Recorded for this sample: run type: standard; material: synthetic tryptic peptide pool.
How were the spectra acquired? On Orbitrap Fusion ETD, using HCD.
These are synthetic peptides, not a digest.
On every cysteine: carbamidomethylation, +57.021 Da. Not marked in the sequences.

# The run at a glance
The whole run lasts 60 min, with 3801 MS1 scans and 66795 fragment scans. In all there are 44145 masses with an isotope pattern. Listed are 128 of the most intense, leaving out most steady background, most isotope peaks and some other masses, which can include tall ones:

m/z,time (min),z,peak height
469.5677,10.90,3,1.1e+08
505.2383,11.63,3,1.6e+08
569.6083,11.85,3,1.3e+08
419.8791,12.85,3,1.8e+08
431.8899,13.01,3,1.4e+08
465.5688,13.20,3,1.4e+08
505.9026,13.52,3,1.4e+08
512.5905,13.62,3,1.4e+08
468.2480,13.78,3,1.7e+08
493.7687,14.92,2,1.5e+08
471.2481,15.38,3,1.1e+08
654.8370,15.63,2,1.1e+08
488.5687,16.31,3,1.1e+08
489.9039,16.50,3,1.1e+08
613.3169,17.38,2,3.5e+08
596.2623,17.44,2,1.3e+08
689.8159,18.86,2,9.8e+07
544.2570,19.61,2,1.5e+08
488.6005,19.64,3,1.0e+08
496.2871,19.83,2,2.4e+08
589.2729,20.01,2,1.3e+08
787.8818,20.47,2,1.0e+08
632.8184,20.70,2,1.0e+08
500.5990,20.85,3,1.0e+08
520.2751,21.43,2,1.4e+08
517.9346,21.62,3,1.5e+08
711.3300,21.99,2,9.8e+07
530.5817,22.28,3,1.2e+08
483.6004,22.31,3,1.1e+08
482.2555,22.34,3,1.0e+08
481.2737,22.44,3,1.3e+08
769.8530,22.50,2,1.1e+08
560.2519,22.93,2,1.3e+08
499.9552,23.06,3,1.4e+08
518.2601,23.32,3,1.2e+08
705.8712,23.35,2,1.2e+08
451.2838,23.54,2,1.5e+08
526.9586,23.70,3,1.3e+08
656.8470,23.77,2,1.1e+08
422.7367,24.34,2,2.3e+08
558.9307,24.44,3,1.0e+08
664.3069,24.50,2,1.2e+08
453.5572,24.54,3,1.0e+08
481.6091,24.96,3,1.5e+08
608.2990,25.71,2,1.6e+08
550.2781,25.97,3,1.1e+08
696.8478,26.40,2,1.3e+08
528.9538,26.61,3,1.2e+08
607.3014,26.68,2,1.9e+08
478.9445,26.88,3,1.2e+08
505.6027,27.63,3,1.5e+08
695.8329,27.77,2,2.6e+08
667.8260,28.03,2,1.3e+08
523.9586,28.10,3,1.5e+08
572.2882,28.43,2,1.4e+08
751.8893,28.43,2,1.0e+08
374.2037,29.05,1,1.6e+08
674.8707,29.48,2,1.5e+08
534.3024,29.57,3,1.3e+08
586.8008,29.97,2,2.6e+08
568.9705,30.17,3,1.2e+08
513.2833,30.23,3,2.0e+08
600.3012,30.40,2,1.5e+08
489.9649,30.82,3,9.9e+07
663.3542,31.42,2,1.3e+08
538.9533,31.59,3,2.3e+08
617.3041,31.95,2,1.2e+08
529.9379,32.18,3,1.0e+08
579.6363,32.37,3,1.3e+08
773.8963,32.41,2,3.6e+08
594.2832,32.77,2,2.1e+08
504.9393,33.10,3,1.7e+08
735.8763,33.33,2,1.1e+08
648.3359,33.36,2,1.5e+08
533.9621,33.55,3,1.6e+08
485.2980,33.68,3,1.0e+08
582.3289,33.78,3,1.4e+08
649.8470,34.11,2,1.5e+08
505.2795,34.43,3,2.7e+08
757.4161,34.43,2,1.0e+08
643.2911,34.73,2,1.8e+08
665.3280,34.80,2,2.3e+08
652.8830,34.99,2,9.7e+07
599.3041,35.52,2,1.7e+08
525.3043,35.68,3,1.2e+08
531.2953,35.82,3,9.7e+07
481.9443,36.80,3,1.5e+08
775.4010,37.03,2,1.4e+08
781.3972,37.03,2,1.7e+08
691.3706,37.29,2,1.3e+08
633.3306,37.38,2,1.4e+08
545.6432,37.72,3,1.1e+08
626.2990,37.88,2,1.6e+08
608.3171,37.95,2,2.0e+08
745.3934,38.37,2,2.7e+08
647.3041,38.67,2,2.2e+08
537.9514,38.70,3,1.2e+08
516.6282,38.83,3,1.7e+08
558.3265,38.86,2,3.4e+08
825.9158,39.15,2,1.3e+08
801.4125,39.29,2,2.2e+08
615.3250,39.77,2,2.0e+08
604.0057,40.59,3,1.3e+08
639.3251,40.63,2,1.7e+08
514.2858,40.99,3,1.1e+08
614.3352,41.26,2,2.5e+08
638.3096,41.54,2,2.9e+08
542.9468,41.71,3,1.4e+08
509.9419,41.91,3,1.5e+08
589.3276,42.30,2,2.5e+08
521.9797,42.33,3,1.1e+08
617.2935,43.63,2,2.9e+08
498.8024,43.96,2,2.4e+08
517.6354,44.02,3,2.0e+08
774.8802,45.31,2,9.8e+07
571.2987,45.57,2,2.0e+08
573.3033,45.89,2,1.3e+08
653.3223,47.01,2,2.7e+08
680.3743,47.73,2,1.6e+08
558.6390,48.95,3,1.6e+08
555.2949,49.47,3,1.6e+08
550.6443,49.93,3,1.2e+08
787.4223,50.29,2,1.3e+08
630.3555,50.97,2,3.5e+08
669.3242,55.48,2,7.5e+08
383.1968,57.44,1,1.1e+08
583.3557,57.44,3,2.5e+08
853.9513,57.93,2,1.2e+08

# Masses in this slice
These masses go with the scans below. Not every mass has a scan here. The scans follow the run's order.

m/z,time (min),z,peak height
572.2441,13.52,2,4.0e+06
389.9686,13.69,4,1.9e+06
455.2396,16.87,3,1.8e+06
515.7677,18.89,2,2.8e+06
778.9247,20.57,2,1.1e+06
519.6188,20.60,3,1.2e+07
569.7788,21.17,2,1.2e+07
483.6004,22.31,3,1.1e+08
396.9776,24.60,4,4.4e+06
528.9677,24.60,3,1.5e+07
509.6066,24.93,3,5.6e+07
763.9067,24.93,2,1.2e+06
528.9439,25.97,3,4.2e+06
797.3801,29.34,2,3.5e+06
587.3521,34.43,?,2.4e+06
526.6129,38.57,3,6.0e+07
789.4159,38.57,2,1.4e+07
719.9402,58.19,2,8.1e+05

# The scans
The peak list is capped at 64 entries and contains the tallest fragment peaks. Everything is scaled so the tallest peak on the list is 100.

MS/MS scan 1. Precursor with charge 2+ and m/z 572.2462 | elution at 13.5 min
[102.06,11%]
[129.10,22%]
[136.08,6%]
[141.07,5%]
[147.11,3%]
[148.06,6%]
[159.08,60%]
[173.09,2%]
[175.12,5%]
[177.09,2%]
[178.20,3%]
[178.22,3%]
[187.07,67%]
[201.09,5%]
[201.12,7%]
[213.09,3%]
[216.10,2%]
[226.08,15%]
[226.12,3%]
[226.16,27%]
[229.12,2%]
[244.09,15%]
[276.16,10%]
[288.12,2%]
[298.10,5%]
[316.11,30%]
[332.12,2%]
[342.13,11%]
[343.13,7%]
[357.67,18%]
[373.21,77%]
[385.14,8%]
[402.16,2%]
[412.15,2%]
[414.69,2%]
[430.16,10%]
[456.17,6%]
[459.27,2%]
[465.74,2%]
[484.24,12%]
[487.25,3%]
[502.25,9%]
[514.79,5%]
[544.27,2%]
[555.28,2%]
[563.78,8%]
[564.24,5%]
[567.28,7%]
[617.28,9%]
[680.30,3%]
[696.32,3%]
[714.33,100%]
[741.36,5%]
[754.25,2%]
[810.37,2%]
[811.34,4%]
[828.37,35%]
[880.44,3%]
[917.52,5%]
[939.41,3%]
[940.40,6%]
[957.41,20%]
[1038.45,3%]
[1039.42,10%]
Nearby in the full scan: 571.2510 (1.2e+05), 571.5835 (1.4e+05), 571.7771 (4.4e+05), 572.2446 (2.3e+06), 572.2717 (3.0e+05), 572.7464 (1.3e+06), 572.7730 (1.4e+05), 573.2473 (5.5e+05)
Annotation:
* 148.06 = y1+ +E
* 276.16 = y2+ +K
* 373.21 = y3+ +P
* 502.25 = y4+ +E
* 617.28 = y5+ +D
* 714.33 = y6+ +P
* 357.67 = y6++
* 828.37 = y7+ +N
* 414.69 = y7++
* 957.41 = y8+ +E
* 187.07 = b2+ +DA
* 316.11 = b3+ +E
* 430.16 = b4+ +N
* 484.24 = y4-H2O+
* 696.32 = y6-H2O+
* 810.37 = y7-H2O+
* 811.34 = y7-NH3+
* 939.41 = y8-H2O+
* 298.10 = b3-H2O+
* 412.15 = b4-H2O+
* 754.25 = b7-NH3+
* 159.08 = a2+
* 288.12 = a3+
* 402.16 = a4+
* 173.09 = int. AE-CO
* 201.09 = int. AE
* 213.09 = int. PD
* 216.10 = int. EN-CO
* 226.08 = int. EN-H2O
* 226.16 = int. PK
* 244.09 = int. EN
* 342.13 = int. PDE
* 456.17 = int. ENPD
* 567.28 = int. PDEPK
* 102.06 = imm E
Rank 1: DAENPDEPKE [99%]

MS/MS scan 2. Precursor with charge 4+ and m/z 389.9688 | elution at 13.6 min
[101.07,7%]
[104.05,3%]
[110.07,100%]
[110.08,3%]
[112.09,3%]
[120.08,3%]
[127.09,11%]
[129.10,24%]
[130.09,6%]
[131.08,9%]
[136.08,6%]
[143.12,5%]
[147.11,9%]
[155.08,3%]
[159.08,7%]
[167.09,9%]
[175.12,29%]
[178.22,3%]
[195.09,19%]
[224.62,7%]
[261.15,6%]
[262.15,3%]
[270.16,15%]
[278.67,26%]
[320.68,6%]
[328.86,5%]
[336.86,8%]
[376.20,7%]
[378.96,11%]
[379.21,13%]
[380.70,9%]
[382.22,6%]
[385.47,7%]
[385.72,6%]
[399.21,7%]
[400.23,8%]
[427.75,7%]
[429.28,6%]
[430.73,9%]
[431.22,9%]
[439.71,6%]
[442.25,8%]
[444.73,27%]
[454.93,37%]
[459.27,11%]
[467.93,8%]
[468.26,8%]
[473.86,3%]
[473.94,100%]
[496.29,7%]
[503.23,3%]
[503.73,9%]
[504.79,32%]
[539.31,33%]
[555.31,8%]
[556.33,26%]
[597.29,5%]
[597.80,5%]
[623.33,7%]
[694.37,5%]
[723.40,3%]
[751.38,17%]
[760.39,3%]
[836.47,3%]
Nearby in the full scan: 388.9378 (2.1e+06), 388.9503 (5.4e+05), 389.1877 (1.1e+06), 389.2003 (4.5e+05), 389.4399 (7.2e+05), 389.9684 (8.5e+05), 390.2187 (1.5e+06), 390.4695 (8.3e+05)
Annotation:
* 175.12 = y1+ +R
* 556.33 = y5+
* 278.67 = y5++
* 427.75 = y8++ +GQL
* 504.79 = y10++ +PG
* 336.86 = y10+++
* 555.31 = y11++ +T
* 454.93 = y13+++ +PR
* 473.94 = y14+++ +G
* 195.09 = b2+ +HG
* 224.62 = b4++ +PR
* 760.39 = b8+
* 380.70 = b8++
* 444.73 = b9++ +Q
* 442.25 = y4-NH3+
* 539.31 = y5-NH3+
* 270.16 = y5-NH3++
* 167.09 = a2+
* 385.47 = precursor-H2O++++
* 385.72 = precursor-NH3++++
* 127.09 = int. GP-CO
* 155.08 = int. GP
* 382.22 = int. PGAR
* 101.07 = imm Q
* 110.07 = imm H
* 112.09 = imm R-NH3
Rank 1: HGPRTPGGQLPGARR [99%]

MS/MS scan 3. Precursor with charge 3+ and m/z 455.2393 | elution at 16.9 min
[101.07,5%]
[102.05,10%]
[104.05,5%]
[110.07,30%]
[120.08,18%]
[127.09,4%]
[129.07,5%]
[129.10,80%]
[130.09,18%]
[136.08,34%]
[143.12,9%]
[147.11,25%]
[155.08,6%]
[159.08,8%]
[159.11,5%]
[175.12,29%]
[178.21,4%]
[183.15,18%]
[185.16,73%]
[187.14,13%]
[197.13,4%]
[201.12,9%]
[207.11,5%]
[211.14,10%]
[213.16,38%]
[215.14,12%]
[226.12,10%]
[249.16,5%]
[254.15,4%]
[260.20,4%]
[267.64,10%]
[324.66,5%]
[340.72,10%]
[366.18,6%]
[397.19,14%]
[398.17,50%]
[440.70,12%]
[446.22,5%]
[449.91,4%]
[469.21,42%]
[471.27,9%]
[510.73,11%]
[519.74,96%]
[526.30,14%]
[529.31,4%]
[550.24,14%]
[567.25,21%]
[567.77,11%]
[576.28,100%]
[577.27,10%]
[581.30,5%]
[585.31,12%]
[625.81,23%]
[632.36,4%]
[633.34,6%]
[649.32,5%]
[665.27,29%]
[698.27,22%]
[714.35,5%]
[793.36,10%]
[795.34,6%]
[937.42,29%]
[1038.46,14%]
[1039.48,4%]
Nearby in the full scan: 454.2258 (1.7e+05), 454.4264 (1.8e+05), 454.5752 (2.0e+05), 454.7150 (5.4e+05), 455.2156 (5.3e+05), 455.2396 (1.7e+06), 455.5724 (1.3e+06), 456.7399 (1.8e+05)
Annotation:
* 175.12 = y1+ +R
* 550.24 = y4+ +NTC
* 665.27 = y5+ +D
* 793.36 = y6+ +K
* 397.19 = y6++
* 440.70 = y7++ +S
* 937.42 = y8+ +G
* 469.21 = y8++
* 1038.46 = y9+ +T
* 519.74 = y9++
* 576.28 = y10++ +I
* 625.81 = y11++ +V
* 213.16 = b2+ +IV
* 510.73 = y9-H2O++
* 185.16 = a2+
* 159.08 = int. TG
* 187.14 = int. IT-CO
* 197.13 = int. IT-H2O
* 215.14 = int. IT
* 1039.48 = y9+ M+1
Rank 1: IVITGSKDNTCR [99%]

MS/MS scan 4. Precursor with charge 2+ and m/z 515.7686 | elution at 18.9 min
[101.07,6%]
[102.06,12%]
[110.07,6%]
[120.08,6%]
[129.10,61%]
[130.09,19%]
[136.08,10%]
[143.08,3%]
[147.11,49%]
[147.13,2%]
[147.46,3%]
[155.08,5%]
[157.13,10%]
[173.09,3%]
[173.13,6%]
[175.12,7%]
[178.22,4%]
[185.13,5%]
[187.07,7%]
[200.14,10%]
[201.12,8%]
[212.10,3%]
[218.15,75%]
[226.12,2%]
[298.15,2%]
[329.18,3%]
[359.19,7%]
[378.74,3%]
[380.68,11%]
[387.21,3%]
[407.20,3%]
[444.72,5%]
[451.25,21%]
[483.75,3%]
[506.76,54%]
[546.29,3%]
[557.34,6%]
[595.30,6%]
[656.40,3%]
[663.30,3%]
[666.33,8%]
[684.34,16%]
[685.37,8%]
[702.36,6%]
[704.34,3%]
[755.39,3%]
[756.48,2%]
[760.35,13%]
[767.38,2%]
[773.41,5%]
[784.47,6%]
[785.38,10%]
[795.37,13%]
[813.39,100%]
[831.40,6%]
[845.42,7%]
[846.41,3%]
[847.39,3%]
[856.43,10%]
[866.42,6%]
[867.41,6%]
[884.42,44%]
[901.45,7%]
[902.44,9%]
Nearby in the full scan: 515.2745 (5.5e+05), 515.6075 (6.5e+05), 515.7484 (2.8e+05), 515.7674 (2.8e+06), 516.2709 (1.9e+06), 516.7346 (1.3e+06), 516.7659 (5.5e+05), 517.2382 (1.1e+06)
Annotation:
* 147.11 = y1+ +K
* 218.15 = y2+ +A
* 546.29 = y6+
* 387.21 = y8++ +AR
* 451.25 = y10++ +GA
* 187.07 = b2+ +EG
* 684.34 = b8+
* 813.39 = b9+ +E
* 407.20 = b9++
* 884.42 = b10+ +A
* 129.10 = y1-H2O+
* 130.09 = y1-NH3+
* 200.14 = y2-H2O+
* 201.12 = y2-NH3+
* 329.18 = y3-H2O+
* 595.30 = b7-H2O+
* 298.15 = b7-H2O++
* 666.33 = b8-H2O+
* 795.37 = b9-H2O+
* 866.42 = b10-H2O+
* 102.06 = a1+
* 856.43 = a10+
* 506.76 = precursor-H2O++
* 143.08 = int. AA
* 867.41 = b10-H2O+ M+1
Rank 1: EGAARGAAEAK [99%]

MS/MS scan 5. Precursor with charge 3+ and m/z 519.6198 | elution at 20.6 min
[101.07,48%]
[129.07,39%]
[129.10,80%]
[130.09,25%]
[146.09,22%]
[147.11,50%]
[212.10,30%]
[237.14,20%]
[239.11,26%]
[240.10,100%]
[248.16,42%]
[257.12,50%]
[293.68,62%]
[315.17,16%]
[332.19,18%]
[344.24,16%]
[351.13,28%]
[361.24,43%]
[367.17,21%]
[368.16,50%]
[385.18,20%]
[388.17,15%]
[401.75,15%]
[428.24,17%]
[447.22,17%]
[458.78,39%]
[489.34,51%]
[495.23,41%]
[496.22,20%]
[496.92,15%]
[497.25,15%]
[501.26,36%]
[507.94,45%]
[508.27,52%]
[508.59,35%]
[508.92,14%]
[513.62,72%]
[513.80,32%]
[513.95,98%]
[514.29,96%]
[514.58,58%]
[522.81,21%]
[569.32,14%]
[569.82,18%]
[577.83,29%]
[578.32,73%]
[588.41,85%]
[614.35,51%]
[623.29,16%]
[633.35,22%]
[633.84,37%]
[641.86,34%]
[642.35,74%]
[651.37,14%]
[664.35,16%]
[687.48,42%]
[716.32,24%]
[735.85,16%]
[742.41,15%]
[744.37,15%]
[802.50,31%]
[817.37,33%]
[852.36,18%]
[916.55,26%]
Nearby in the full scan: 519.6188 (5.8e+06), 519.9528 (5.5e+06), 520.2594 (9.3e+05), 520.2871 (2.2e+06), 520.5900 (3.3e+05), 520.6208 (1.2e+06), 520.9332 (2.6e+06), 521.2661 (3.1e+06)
Annotation:
* 147.11 = y1+ +K
* 248.16 = y2+ +T
* 361.24 = y3+ +L
* 489.34 = y4+ +K
* 588.41 = y5+ +V
* 687.48 = y6+ +V
* 344.24 = y6++
* 802.50 = y7+ +D
* 401.75 = y7++
* 916.55 = y8+ +N
* 458.78 = y8++
* 522.81 = y9++ +Q
* 257.12 = b2+ +QQ
* 385.18 = b3+ +Q
* 129.10 = y1-H2O+
* 130.09 = y1-NH3+
* 513.80 = y9-H2O++
* 514.29 = y9-NH3++
* 577.83 = y10-H2O++
* 578.32 = y10-NH3++
* 641.86 = y11-H2O++
* 642.35 = y11-NH3++
* 239.11 = b2-H2O+
* 240.10 = b2-NH3+
* 367.17 = b3-H2O+
* 368.16 = b3-NH3+
* 495.23 = b4-H2O+
* 496.22 = b4-NH3+
* 623.29 = b5-H2O+
* 852.36 = b7-H2O+
* 101.07 = a1+
* 513.62 = precursor-H2O+++
* 513.95 = precursor-NH3+++
Rank 1: QQQQQNDVVKLTK [99%]

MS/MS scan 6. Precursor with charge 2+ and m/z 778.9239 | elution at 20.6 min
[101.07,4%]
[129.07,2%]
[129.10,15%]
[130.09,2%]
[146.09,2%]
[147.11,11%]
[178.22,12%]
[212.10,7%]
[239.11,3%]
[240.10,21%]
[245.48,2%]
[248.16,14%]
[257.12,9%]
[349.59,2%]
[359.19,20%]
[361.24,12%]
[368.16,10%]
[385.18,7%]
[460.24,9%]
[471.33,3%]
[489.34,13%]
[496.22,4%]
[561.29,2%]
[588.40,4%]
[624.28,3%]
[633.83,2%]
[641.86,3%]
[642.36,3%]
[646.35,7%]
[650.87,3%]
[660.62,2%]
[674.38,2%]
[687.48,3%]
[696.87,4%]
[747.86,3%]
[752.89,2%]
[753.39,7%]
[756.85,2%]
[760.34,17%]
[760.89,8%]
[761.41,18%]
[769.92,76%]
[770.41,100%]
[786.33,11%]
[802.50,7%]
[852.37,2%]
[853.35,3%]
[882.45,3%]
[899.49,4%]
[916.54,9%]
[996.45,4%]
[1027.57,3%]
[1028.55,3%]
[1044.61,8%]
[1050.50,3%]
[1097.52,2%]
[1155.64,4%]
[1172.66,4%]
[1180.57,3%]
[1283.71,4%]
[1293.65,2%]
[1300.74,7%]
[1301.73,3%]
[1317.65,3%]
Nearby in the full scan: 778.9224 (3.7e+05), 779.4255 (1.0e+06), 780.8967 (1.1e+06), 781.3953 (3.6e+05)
The same neutral mass as scan 5, at another charge and at about the same time. The peaks in common include that scan's y1+, y2+, y3+, y4+, y5+, y6+, y7+ and y8+.
Annotation:
* 147.11 = y1+ +K
* 248.16 = y2+ +T
* 361.24 = y3+ +L
* 489.34 = y4+ +K
* 588.40 = y5+ +V
* 687.48 = y6+ +V
* 802.50 = y7+ +D
* 916.54 = y8+ +N
* 1044.61 = y9+ +Q
* 1172.66 = y10+ +Q
* 650.87 = y11++ +Q
* 257.12 = b2+ +QQ
* 385.18 = b3+ +Q
* 129.10 = y1-H2O+
* 130.09 = y1-NH3+
* 471.33 = y4-H2O+
* 1027.57 = y9-NH3+
* 1155.64 = y10-NH3+
* 1283.71 = y11-NH3+
* 641.86 = y11-H2O++
* 239.11 = b2-H2O+
* 240.10 = b2-NH3+
* 368.16 = b3-NH3+
* 496.22 = b4-NH3+
* 624.28 = b5-NH3+
* 852.37 = b7-H2O+
* 853.35 = b7-NH3+
* 1050.50 = b9-H2O+
* 646.35 = b11-H2O++
* 696.87 = b12-H2O++
* 101.07 = a1+
* 769.92 = precursor-H2O++
* 770.41 = precursor-NH3++
* 642.36 = y11-H2O++ M+1
Rank 1: QQQQQNDVVKLTK [99%]

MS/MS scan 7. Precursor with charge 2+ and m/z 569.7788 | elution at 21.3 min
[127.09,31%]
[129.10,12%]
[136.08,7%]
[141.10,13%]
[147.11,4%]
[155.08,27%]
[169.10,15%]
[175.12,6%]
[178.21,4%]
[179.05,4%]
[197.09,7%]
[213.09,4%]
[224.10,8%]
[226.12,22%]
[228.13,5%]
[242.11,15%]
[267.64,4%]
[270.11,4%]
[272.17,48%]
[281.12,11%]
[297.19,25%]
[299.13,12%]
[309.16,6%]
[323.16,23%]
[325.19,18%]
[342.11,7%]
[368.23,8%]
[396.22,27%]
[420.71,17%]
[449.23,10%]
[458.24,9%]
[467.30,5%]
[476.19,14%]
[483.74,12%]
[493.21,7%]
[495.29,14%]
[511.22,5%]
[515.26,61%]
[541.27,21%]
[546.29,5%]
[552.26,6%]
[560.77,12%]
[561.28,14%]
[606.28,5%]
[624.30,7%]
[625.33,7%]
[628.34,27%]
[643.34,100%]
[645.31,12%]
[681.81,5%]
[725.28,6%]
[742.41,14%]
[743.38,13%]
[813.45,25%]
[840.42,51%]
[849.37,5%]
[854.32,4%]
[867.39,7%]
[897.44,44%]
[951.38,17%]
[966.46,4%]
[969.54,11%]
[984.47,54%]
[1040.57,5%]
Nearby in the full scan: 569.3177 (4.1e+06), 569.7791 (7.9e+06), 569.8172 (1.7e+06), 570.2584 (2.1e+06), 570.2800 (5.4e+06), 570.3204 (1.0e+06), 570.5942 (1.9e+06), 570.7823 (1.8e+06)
Annotation:
* 175.12 = y1+ +R
* 272.17 = y2+ +P
* 458.24 = y4+ +GE
* 515.26 = y5+ +G
* 628.34 = y6+ +L
* 840.42 = y8+ +PD
* 420.71 = y8++
* 897.44 = y9+ +G
* 449.23 = y9++
* 984.47 = y10+ +S
* 541.27 = y11++ +P
* 155.08 = b2+ +GP
* 242.11 = b3+ +S
* 299.13 = b4+ +G
* 511.22 = b6+ +PD
* 624.30 = b7+ +L
* 867.39 = b10+ +GGE
* 966.46 = y10-H2O+
* 483.74 = y10-H2O++
* 224.10 = b3-H2O+
* 281.12 = b4-H2O+
* 493.21 = b6-H2O+
* 606.28 = b7-H2O+
* 849.37 = b10-H2O+
* 127.09 = a2+
* 560.77 = precursor-H2O++
* 213.09 = int. PD
* 228.13 = int. LGG
* 270.11 = int. GPD
* 561.28 = precursor-H2O++ M+1
Rank 1: GPSGPDLGGEPR [99%]

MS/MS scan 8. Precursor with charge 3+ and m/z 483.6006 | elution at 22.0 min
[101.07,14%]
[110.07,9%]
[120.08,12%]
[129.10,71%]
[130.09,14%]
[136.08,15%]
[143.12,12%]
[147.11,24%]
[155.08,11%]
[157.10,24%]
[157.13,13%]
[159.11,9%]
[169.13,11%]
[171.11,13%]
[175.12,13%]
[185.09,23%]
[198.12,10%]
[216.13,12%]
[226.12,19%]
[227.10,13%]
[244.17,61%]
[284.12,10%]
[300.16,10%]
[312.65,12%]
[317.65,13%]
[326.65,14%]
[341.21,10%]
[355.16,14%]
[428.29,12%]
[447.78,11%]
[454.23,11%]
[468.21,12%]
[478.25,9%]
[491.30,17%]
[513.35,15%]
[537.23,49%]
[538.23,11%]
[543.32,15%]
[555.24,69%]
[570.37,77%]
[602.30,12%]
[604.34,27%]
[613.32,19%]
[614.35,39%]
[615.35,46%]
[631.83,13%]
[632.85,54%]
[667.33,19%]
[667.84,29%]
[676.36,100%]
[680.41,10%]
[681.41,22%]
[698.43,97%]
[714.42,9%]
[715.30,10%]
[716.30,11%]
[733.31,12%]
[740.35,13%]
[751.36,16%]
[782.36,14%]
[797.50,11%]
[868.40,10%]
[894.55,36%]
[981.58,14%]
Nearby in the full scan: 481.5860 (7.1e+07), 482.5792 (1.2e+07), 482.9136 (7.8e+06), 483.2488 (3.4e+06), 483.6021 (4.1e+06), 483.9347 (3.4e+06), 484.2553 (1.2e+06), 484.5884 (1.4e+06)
Annotation:
* 147.11 = y1+ +K
* 513.35 = y4+ +PRI
* 570.37 = y5+ +G
* 698.43 = y6+ +Q
* 797.50 = y7+ +V
* 894.55 = y8+ +P
* 447.78 = y8++
* 981.58 = y9+ +S
* 491.30 = y9++
* 604.34 = y11++ +PE
* 632.85 = y12++ +G
* 676.36 = y13++ +S
* 185.09 = b2+ +PS
* 468.21 = b5+ +GPE
* 555.24 = b6+ +S
* 751.36 = b8+ +PV
* 129.10 = y1-H2O+
* 130.09 = y1-NH3+
* 681.41 = y6-NH3+
* 341.21 = y6-NH3++
* 537.23 = b6-H2O+
* 157.10 = a2+
* 155.08 = int. GP
* 227.10 = int. PE
* 284.12 = int. GPE
* 101.07 = imm Q
* 538.23 = b6-H2O+ M+1
Rank 1: PSGPESPVQGPRIK [99%]

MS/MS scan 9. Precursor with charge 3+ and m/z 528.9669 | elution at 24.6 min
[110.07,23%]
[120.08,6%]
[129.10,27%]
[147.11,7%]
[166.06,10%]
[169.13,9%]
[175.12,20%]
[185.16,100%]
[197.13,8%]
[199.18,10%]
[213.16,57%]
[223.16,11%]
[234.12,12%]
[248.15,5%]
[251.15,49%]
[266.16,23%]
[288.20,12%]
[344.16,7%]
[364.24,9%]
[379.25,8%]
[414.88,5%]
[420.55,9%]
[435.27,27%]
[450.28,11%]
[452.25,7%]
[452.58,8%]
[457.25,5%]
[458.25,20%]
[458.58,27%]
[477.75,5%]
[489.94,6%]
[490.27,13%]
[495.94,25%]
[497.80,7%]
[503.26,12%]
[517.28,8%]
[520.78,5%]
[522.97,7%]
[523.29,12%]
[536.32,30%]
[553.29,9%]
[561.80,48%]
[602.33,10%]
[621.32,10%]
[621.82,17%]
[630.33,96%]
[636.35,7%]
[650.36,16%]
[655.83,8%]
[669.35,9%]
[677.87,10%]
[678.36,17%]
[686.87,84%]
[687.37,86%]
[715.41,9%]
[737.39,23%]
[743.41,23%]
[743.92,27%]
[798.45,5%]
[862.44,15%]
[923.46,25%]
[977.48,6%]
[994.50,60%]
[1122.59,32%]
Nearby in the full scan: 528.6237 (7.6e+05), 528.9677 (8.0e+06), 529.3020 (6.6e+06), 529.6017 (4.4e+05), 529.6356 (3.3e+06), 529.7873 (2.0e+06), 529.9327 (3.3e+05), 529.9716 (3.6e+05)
Annotation:
* 175.12 = y1+ +R
* 288.20 = y2+ +I
* 435.27 = y3+ +F
* 536.32 = y4+ +T
* 650.36 = y5+ +N
* 737.39 = y6+ +S
* 923.46 = y8+ +GE
* 994.50 = y9+ +A
* 1122.59 = y10+ +K
* 561.80 = y10++
* 630.33 = y11++ +H
* 420.55 = y11+++
* 686.87 = y12++ +L
* 458.25 = y12+++
* 743.41 = y13++ +L
* 495.94 = y13+++
* 213.16 = b2+ +VL
* 977.48 = y9-NH3+
* 553.29 = y10-NH3++
* 621.32 = y11-H2O++
* 621.82 = y11-NH3++
* 677.87 = y12-H2O++
* 678.36 = y12-NH3++
* 185.16 = a2+
* 523.29 = precursor-NH3+++
* 223.16 = int. LH-CO
* 251.15 = int. LH
* 266.16 = int. HK
* 364.24 = int. LLH
* 379.25 = int. LHK
* 450.28 = int. LHKA
* 110.07 = imm H
* 120.08 = imm F
* 458.58 = y12+++ M+1
* 687.37 = y12++ M+1
* 743.92 = y13++ M+1
Rank 1: VLLHKAGESNTFIR [99%]

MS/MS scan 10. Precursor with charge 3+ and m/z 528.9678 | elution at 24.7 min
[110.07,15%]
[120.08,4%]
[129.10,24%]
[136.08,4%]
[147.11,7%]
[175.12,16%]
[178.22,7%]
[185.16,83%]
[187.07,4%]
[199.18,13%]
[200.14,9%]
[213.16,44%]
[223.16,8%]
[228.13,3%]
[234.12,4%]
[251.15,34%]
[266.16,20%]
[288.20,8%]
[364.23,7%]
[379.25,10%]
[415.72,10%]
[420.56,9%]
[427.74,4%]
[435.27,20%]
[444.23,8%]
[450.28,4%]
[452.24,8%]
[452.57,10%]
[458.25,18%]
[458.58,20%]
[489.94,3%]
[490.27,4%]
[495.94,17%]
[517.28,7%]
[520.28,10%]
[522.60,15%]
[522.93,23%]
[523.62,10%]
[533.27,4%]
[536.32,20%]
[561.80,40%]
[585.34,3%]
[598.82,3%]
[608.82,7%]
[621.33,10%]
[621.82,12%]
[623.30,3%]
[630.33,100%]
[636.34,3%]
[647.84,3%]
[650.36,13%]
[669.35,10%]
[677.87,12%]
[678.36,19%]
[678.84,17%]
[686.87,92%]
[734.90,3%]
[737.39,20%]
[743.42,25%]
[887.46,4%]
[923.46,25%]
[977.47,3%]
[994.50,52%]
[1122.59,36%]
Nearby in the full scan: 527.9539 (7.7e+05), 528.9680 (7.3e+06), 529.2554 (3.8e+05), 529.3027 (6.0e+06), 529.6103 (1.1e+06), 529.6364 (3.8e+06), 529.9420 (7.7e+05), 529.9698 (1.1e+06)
The same precursor as scan 9 and at about the same time. The peaks in common include that scan's y10+, y10++, y11++, y11+++, y12++, y12+++, y13++ and y13+++.
Annotation:
* 175.12 = y1+ +R
* 288.20 = y2+ +I
* 435.27 = y3+ +F
* 536.32 = y4+ +T
* 650.36 = y5+ +N
* 737.39 = y6+ +S
* 923.46 = y8+ +GE
* 994.50 = y9+ +A
* 1122.59 = y10+ +K
* 561.80 = y10++
* 630.33 = y11++ +H
* 420.56 = y11+++
* 686.87 = y12++ +L
* 458.25 = y12+++
* 743.42 = y13++ +L
* 495.94 = y13+++
* 213.16 = b2+ +VL
* 977.47 = y9-NH3+
* 621.33 = y11-H2O++
* 621.82 = y11-NH3++
* 677.87 = y12-H2O++
* 678.36 = y12-NH3++
* 734.90 = y13-NH3++
* 185.16 = a2+
* 187.07 = int. GE
* 200.14 = int. KA
* 223.16 = int. LH-CO
* 251.15 = int. LH
* 266.16 = int. HK
* 364.23 = int. LLH
* 379.25 = int. LHK
* 450.28 = int. LHKA
* 110.07 = imm H
* 120.08 = imm F
* 458.58 = y12+++ M+1
Rank 1: VLLHKAGESNTFIR [99%]

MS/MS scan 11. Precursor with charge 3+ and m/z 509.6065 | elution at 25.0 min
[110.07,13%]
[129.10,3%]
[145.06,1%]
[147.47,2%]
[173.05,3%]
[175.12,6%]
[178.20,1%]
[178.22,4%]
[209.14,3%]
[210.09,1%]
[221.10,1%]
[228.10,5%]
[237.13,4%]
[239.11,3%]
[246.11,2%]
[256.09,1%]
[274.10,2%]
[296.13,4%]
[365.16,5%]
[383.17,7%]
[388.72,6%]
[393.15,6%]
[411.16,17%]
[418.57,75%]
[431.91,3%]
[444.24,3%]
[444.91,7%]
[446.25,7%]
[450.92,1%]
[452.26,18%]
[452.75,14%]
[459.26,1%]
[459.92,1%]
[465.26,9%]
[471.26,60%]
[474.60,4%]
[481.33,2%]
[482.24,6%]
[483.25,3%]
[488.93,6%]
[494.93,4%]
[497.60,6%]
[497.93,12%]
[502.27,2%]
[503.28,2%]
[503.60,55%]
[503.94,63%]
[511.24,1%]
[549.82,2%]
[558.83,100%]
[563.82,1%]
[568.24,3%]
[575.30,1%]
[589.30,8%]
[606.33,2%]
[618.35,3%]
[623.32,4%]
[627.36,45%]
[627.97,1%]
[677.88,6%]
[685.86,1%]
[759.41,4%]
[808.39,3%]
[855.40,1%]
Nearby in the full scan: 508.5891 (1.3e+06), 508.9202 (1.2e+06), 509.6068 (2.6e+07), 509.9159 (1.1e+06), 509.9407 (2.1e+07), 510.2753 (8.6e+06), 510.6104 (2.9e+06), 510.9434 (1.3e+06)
Annotation:
* 175.12 = y1+ +R
* 606.33 = y5+
* 388.72 = y7++ +GL
* 452.75 = y8++ +Q
* 558.83 = y10++ +VL
* 627.36 = y11++ +H
* 418.57 = y11+++
* 677.88 = y12++ +T
* 452.26 = y12+++
* 471.26 = y13+++ +G
* 173.05 = b2+ +DG
* 274.10 = b3+ +T
* 411.16 = b4+ +H
* 623.32 = b6+ +VL
* 808.39 = b8+ +QG
* 502.27 = y4-NH3+
* 589.30 = y5-NH3+
* 759.41 = y7-NH3+
* 444.24 = y8-NH3++
* 549.82 = y10-H2O++
* 618.35 = y11-H2O++
* 256.09 = b3-H2O+
* 393.15 = b4-H2O+
* 145.06 = a2+
* 246.11 = a3+
* 383.17 = a4+
* 503.60 = precursor-H2O+++
* 503.94 = precursor-NH3+++
* 209.14 = int. HV-CO
* 221.10 = int. TH-H2O
* 237.13 = int. HV
* 239.11 = int. TH
* 296.13 = int. GTH
* 110.07 = imm H
Rank 1: DGTHVLQGLSSRTR [99%]

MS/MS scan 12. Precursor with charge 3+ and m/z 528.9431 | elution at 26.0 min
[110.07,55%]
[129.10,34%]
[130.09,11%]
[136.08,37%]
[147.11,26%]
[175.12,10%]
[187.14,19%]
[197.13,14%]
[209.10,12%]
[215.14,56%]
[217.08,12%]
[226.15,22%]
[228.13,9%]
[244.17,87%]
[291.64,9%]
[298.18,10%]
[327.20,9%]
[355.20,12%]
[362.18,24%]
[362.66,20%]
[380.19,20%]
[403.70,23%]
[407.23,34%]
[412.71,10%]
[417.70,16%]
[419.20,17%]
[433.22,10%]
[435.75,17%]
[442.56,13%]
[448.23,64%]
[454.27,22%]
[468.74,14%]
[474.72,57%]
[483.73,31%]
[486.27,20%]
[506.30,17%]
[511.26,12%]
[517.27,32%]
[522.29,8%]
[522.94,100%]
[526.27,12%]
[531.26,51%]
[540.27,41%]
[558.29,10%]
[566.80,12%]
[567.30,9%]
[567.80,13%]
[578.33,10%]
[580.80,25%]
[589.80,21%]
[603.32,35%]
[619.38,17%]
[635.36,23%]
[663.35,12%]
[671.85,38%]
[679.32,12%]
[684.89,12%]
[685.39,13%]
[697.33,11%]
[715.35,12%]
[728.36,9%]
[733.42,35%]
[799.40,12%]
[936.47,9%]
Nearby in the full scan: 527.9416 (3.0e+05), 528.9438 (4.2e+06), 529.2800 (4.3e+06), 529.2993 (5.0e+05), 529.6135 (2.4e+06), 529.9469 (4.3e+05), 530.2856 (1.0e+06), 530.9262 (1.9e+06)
Annotation:
* 147.11 = y1+ +K
* 244.17 = y2+ +P
* 407.23 = y3+ +Y
* 506.30 = y4+ +V
* 619.38 = y5+ +L
* 733.42 = y6+ +N
* 435.75 = y7++ +H
* 486.27 = y8++ +T
* 567.80 = y9++ +Y
* 603.32 = y10++ +A
* 671.85 = y11++ +H
* 448.23 = y11+++
* 380.19 = b3+ +EIH
* 715.35 = b6+ +AYT
* 483.73 = b8++ +HN
* 540.27 = b9++ +L
* 589.80 = b10++ +V
* 129.10 = y1-H2O+
* 130.09 = y1-NH3+
* 226.15 = y2-H2O+
* 362.18 = b3-H2O+
* 433.22 = b4-H2O+
* 697.33 = b6-H2O+
* 417.70 = b7-H2O++
* 474.72 = b8-H2O++
* 531.26 = b9-H2O++
* 580.80 = b10-H2O++
* 215.14 = a2+
* 522.94 = precursor-H2O+++
* 209.10 = int. HA
* 228.13 = int. NL
* 327.20 = int. NLV
* 110.07 = imm H
* 136.08 = imm Y
Rank 1: EIHAYTHNLVYPK [99%]

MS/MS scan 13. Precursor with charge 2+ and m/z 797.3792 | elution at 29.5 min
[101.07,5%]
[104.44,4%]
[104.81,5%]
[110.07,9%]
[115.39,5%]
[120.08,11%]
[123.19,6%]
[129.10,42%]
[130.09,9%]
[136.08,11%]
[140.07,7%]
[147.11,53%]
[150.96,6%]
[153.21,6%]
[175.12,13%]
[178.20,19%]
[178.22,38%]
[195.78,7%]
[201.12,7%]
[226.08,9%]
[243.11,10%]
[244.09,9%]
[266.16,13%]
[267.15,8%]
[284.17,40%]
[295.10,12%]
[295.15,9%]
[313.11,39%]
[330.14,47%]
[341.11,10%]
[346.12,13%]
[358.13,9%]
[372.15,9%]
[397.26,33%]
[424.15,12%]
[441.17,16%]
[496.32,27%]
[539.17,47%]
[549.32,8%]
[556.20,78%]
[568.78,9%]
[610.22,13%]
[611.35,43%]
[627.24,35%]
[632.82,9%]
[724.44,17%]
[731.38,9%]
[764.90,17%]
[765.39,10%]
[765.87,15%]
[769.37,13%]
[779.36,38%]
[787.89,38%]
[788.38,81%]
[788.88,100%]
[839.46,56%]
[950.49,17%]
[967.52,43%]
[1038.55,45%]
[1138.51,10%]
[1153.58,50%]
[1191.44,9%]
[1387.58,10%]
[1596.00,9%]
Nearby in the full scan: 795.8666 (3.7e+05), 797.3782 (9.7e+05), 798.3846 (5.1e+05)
Annotation:
* 147.11 = y1+ +K
* 284.17 = y2+ +H
* 397.26 = y3+ +L
* 496.32 = y4+ +V
* 611.35 = y5+ +D
* 724.44 = y6+ +I
* 839.46 = y7+ +D
* 967.52 = y8+ +Q
* 1038.55 = y9+ +A
* 1153.58 = y10+ +D
* 313.11 = b3+ +(pyro)-QSN
* 441.17 = b4+ +Q
* 556.20 = b5+ +D
* 627.24 = b6+ +A
* 129.10 = y1-H2O+
* 130.09 = y1-NH3+
* 266.16 = y2-H2O+
* 267.15 = y2-NH3+
* 950.49 = y8-NH3+
* 568.78 = y10-NH3++
* 632.82 = y11-NH3++
* 295.10 = b3-H2O+
* 424.15 = b4-NH3+
* 539.17 = b5-NH3+
* 610.22 = b6-NH3+
* 788.38 = precursor-H2O++
* 788.88 = precursor-NH3++
* 243.11 = int. NQ
* 244.09 = int. QD
* 330.14 = int. SNQ
* 358.13 = int. NQD
* 101.07 = imm Q
* 110.07 = imm H
Rank 1: (pyro)-QSNQDAQDIDVLHK [99%]

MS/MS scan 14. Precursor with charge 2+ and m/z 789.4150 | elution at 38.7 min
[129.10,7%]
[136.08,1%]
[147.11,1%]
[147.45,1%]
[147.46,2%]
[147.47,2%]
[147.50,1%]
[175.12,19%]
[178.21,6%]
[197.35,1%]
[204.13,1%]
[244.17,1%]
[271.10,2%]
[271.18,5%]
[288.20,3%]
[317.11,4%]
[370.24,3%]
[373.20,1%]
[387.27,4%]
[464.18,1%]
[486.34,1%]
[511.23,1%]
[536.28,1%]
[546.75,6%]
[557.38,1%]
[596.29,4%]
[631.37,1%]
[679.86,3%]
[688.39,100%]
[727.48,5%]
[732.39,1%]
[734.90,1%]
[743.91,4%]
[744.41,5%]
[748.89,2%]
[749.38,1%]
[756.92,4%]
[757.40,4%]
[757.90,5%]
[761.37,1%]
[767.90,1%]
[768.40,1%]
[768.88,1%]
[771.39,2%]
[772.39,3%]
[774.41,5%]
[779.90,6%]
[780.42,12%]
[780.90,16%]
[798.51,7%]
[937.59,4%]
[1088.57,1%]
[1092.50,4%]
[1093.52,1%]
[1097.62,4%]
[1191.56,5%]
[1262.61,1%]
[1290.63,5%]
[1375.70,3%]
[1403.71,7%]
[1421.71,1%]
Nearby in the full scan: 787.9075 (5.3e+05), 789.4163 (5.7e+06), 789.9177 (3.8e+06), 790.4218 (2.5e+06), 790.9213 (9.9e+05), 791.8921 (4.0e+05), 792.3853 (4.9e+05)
Annotation:
* 175.12 = y1+ +R
* 288.20 = y2+ +L
* 387.27 = y3+ +V
* 486.34 = y4+ +V
* 557.38 = y5+ +A
* 727.48 = y7+ +GL
* 798.51 = y8+ +A
* 631.37 = y11++ +FCR
* 688.39 = y12++ +N
* 317.11 = b3+ +SDN
* 464.18 = b4+ +F
* 511.23 = b9++
* 1092.50 = b10+ +A
* 546.75 = b10++
* 1191.56 = b11+ +V
* 596.29 = b11++
* 1290.63 = b12+ +V
* 1403.71 = b13+ +L
* 271.18 = y2-NH3+
* 370.24 = y3-NH3+
* 937.59 = y9-NH3+
* 1097.62 = y10-NH3+
* 679.86 = y12-NH3++
* 1375.70 = a13+
* 780.42 = precursor-H2O++
* 780.90 = precursor-NH3++
Rank 1: SDNFCRAGLAVVLR [99%]

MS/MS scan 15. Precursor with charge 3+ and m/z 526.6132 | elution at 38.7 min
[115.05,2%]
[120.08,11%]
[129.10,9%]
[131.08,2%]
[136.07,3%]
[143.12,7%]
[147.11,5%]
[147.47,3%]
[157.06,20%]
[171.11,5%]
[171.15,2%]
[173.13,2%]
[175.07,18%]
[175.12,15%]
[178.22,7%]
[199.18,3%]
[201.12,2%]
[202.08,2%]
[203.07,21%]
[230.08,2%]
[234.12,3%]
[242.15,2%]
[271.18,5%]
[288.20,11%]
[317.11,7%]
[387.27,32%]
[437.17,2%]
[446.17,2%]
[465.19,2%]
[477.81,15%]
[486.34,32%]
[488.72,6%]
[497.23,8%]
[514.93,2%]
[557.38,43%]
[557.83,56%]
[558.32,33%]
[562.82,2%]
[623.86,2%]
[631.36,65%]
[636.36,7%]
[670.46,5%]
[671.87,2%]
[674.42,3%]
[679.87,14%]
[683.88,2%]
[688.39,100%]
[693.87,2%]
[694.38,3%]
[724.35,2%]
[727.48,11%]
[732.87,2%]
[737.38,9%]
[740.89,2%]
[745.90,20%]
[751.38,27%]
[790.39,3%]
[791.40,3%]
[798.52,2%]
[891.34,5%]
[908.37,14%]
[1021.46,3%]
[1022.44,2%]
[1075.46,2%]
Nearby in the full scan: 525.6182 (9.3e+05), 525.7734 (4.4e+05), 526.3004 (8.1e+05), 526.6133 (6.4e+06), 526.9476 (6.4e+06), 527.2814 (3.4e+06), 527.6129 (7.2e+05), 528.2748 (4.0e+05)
Same neutral mass as scan 14, at another charge and at about the same time. Recurring here: that scan's y2+, y3+, y4+, y5+, y7+, y8+, y11++ and y12++.
Annotation:
* 175.12 = y1+ +R
* 288.20 = y2+ +L
* 387.27 = y3+ +V
* 486.34 = y4+ +V
* 557.38 = y5+ +A
* 670.46 = y6+ +L
* 727.48 = y7+ +G
* 798.52 = y8+ +A
* 477.81 = y9++ +R
* 557.83 = y10++ +C
* 631.36 = y11++ +F
* 688.39 = y12++ +N
* 745.90 = y13++ +D
* 203.07 = b2+ +SD
* 317.11 = b3+ +N
* 908.37 = b8+
* 271.18 = y2-NH3+
* 679.87 = y12-NH3++
* 737.38 = y13-NH3++
* 446.17 = b4-H2O+
* 891.34 = b8-NH3+
* 1075.46 = b10-NH3+
* 175.07 = a2+
* 143.12 = int. GL-CO
* 171.11 = int. GL
* 202.08 = int. DN-CO
* 230.08 = int. DN
* 242.15 = int. AGL
* 120.08 = imm F
* 558.32 = y10++ M+1
Rank 1: SDNFCRAGLAVVLR [99%]

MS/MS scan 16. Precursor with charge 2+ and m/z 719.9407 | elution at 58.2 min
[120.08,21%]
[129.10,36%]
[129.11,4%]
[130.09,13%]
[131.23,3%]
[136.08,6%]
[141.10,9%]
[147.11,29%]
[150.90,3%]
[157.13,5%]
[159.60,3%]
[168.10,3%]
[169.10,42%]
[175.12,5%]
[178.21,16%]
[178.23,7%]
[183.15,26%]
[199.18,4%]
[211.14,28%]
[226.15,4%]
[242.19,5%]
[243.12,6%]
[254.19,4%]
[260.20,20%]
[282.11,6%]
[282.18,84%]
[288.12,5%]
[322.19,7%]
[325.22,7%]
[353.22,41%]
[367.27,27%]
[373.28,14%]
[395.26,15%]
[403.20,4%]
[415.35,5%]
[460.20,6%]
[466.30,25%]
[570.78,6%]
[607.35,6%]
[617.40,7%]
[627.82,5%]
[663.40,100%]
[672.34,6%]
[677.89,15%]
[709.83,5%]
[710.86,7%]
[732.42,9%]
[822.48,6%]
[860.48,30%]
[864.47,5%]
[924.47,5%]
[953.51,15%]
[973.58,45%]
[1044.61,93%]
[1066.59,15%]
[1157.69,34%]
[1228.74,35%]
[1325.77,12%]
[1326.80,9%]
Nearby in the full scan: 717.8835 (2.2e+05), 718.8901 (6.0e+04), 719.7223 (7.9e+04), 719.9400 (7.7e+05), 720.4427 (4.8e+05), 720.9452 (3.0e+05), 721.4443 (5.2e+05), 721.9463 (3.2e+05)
Annotation:
* 147.11 = y1+ +K
* 260.20 = y2+ +L
* 373.28 = y3+ +L
* 617.40 = y5+ +ML
* 732.42 = y6+ +D
* 860.48 = y7+ +Q
* 973.58 = y8+ +L
* 1044.61 = y9+ +A
* 1157.69 = y10+ +I
* 1228.74 = y11+ +A
* 1325.77 = y12+ +P
* 663.40 = y12++
* 211.14 = b2+ +IP
* 282.18 = b3+ +A
* 395.26 = b4+ +I
* 466.30 = b5+ +A
* 822.48 = b8+ +LQD
* 953.51 = b9+ +M
* 1066.59 = b10+ +L
* 129.10 = y1-H2O+
* 130.09 = y1-NH3+
* 242.19 = y2-H2O+
* 183.15 = a2+
* 254.19 = a3+
* 367.27 = a4+
* 141.10 = int. PA-CO
* 169.10 = int. PA
* 353.22 = int. PAIA
* 1326.80 = y12+ M+1
Rank 1: IPAIALQDMLLLK [99%]

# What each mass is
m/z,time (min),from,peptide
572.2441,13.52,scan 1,DAENPDEPKE
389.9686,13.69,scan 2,HGPRTPGGQLPGARR
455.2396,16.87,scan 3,IVITGSKDNTCR
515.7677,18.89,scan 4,EGAARGAAEAK
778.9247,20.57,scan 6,QQQQQNDVVKLTK
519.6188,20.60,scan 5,QQQQQNDVVKLTK
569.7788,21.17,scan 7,GPSGPDLGGEPR
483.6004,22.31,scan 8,PSGPESPVQGPRIK
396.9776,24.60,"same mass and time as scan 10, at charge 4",VLLHKAGESNTFIR
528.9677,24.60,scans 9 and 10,VLLHKAGESNTFIR
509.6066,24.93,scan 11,DGTHVLQGLSSRTR
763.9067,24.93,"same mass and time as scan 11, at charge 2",DGTHVLQGLSSRTR
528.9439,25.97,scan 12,EIHAYTHNLVYPK
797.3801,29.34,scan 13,(pyro)-QSNQDAQDIDVLHK
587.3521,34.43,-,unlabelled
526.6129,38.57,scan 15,SDNFCRAGLAVVLR
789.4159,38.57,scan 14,SDNFCRAGLAVVLR
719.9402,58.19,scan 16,IPAIALQDMLLLK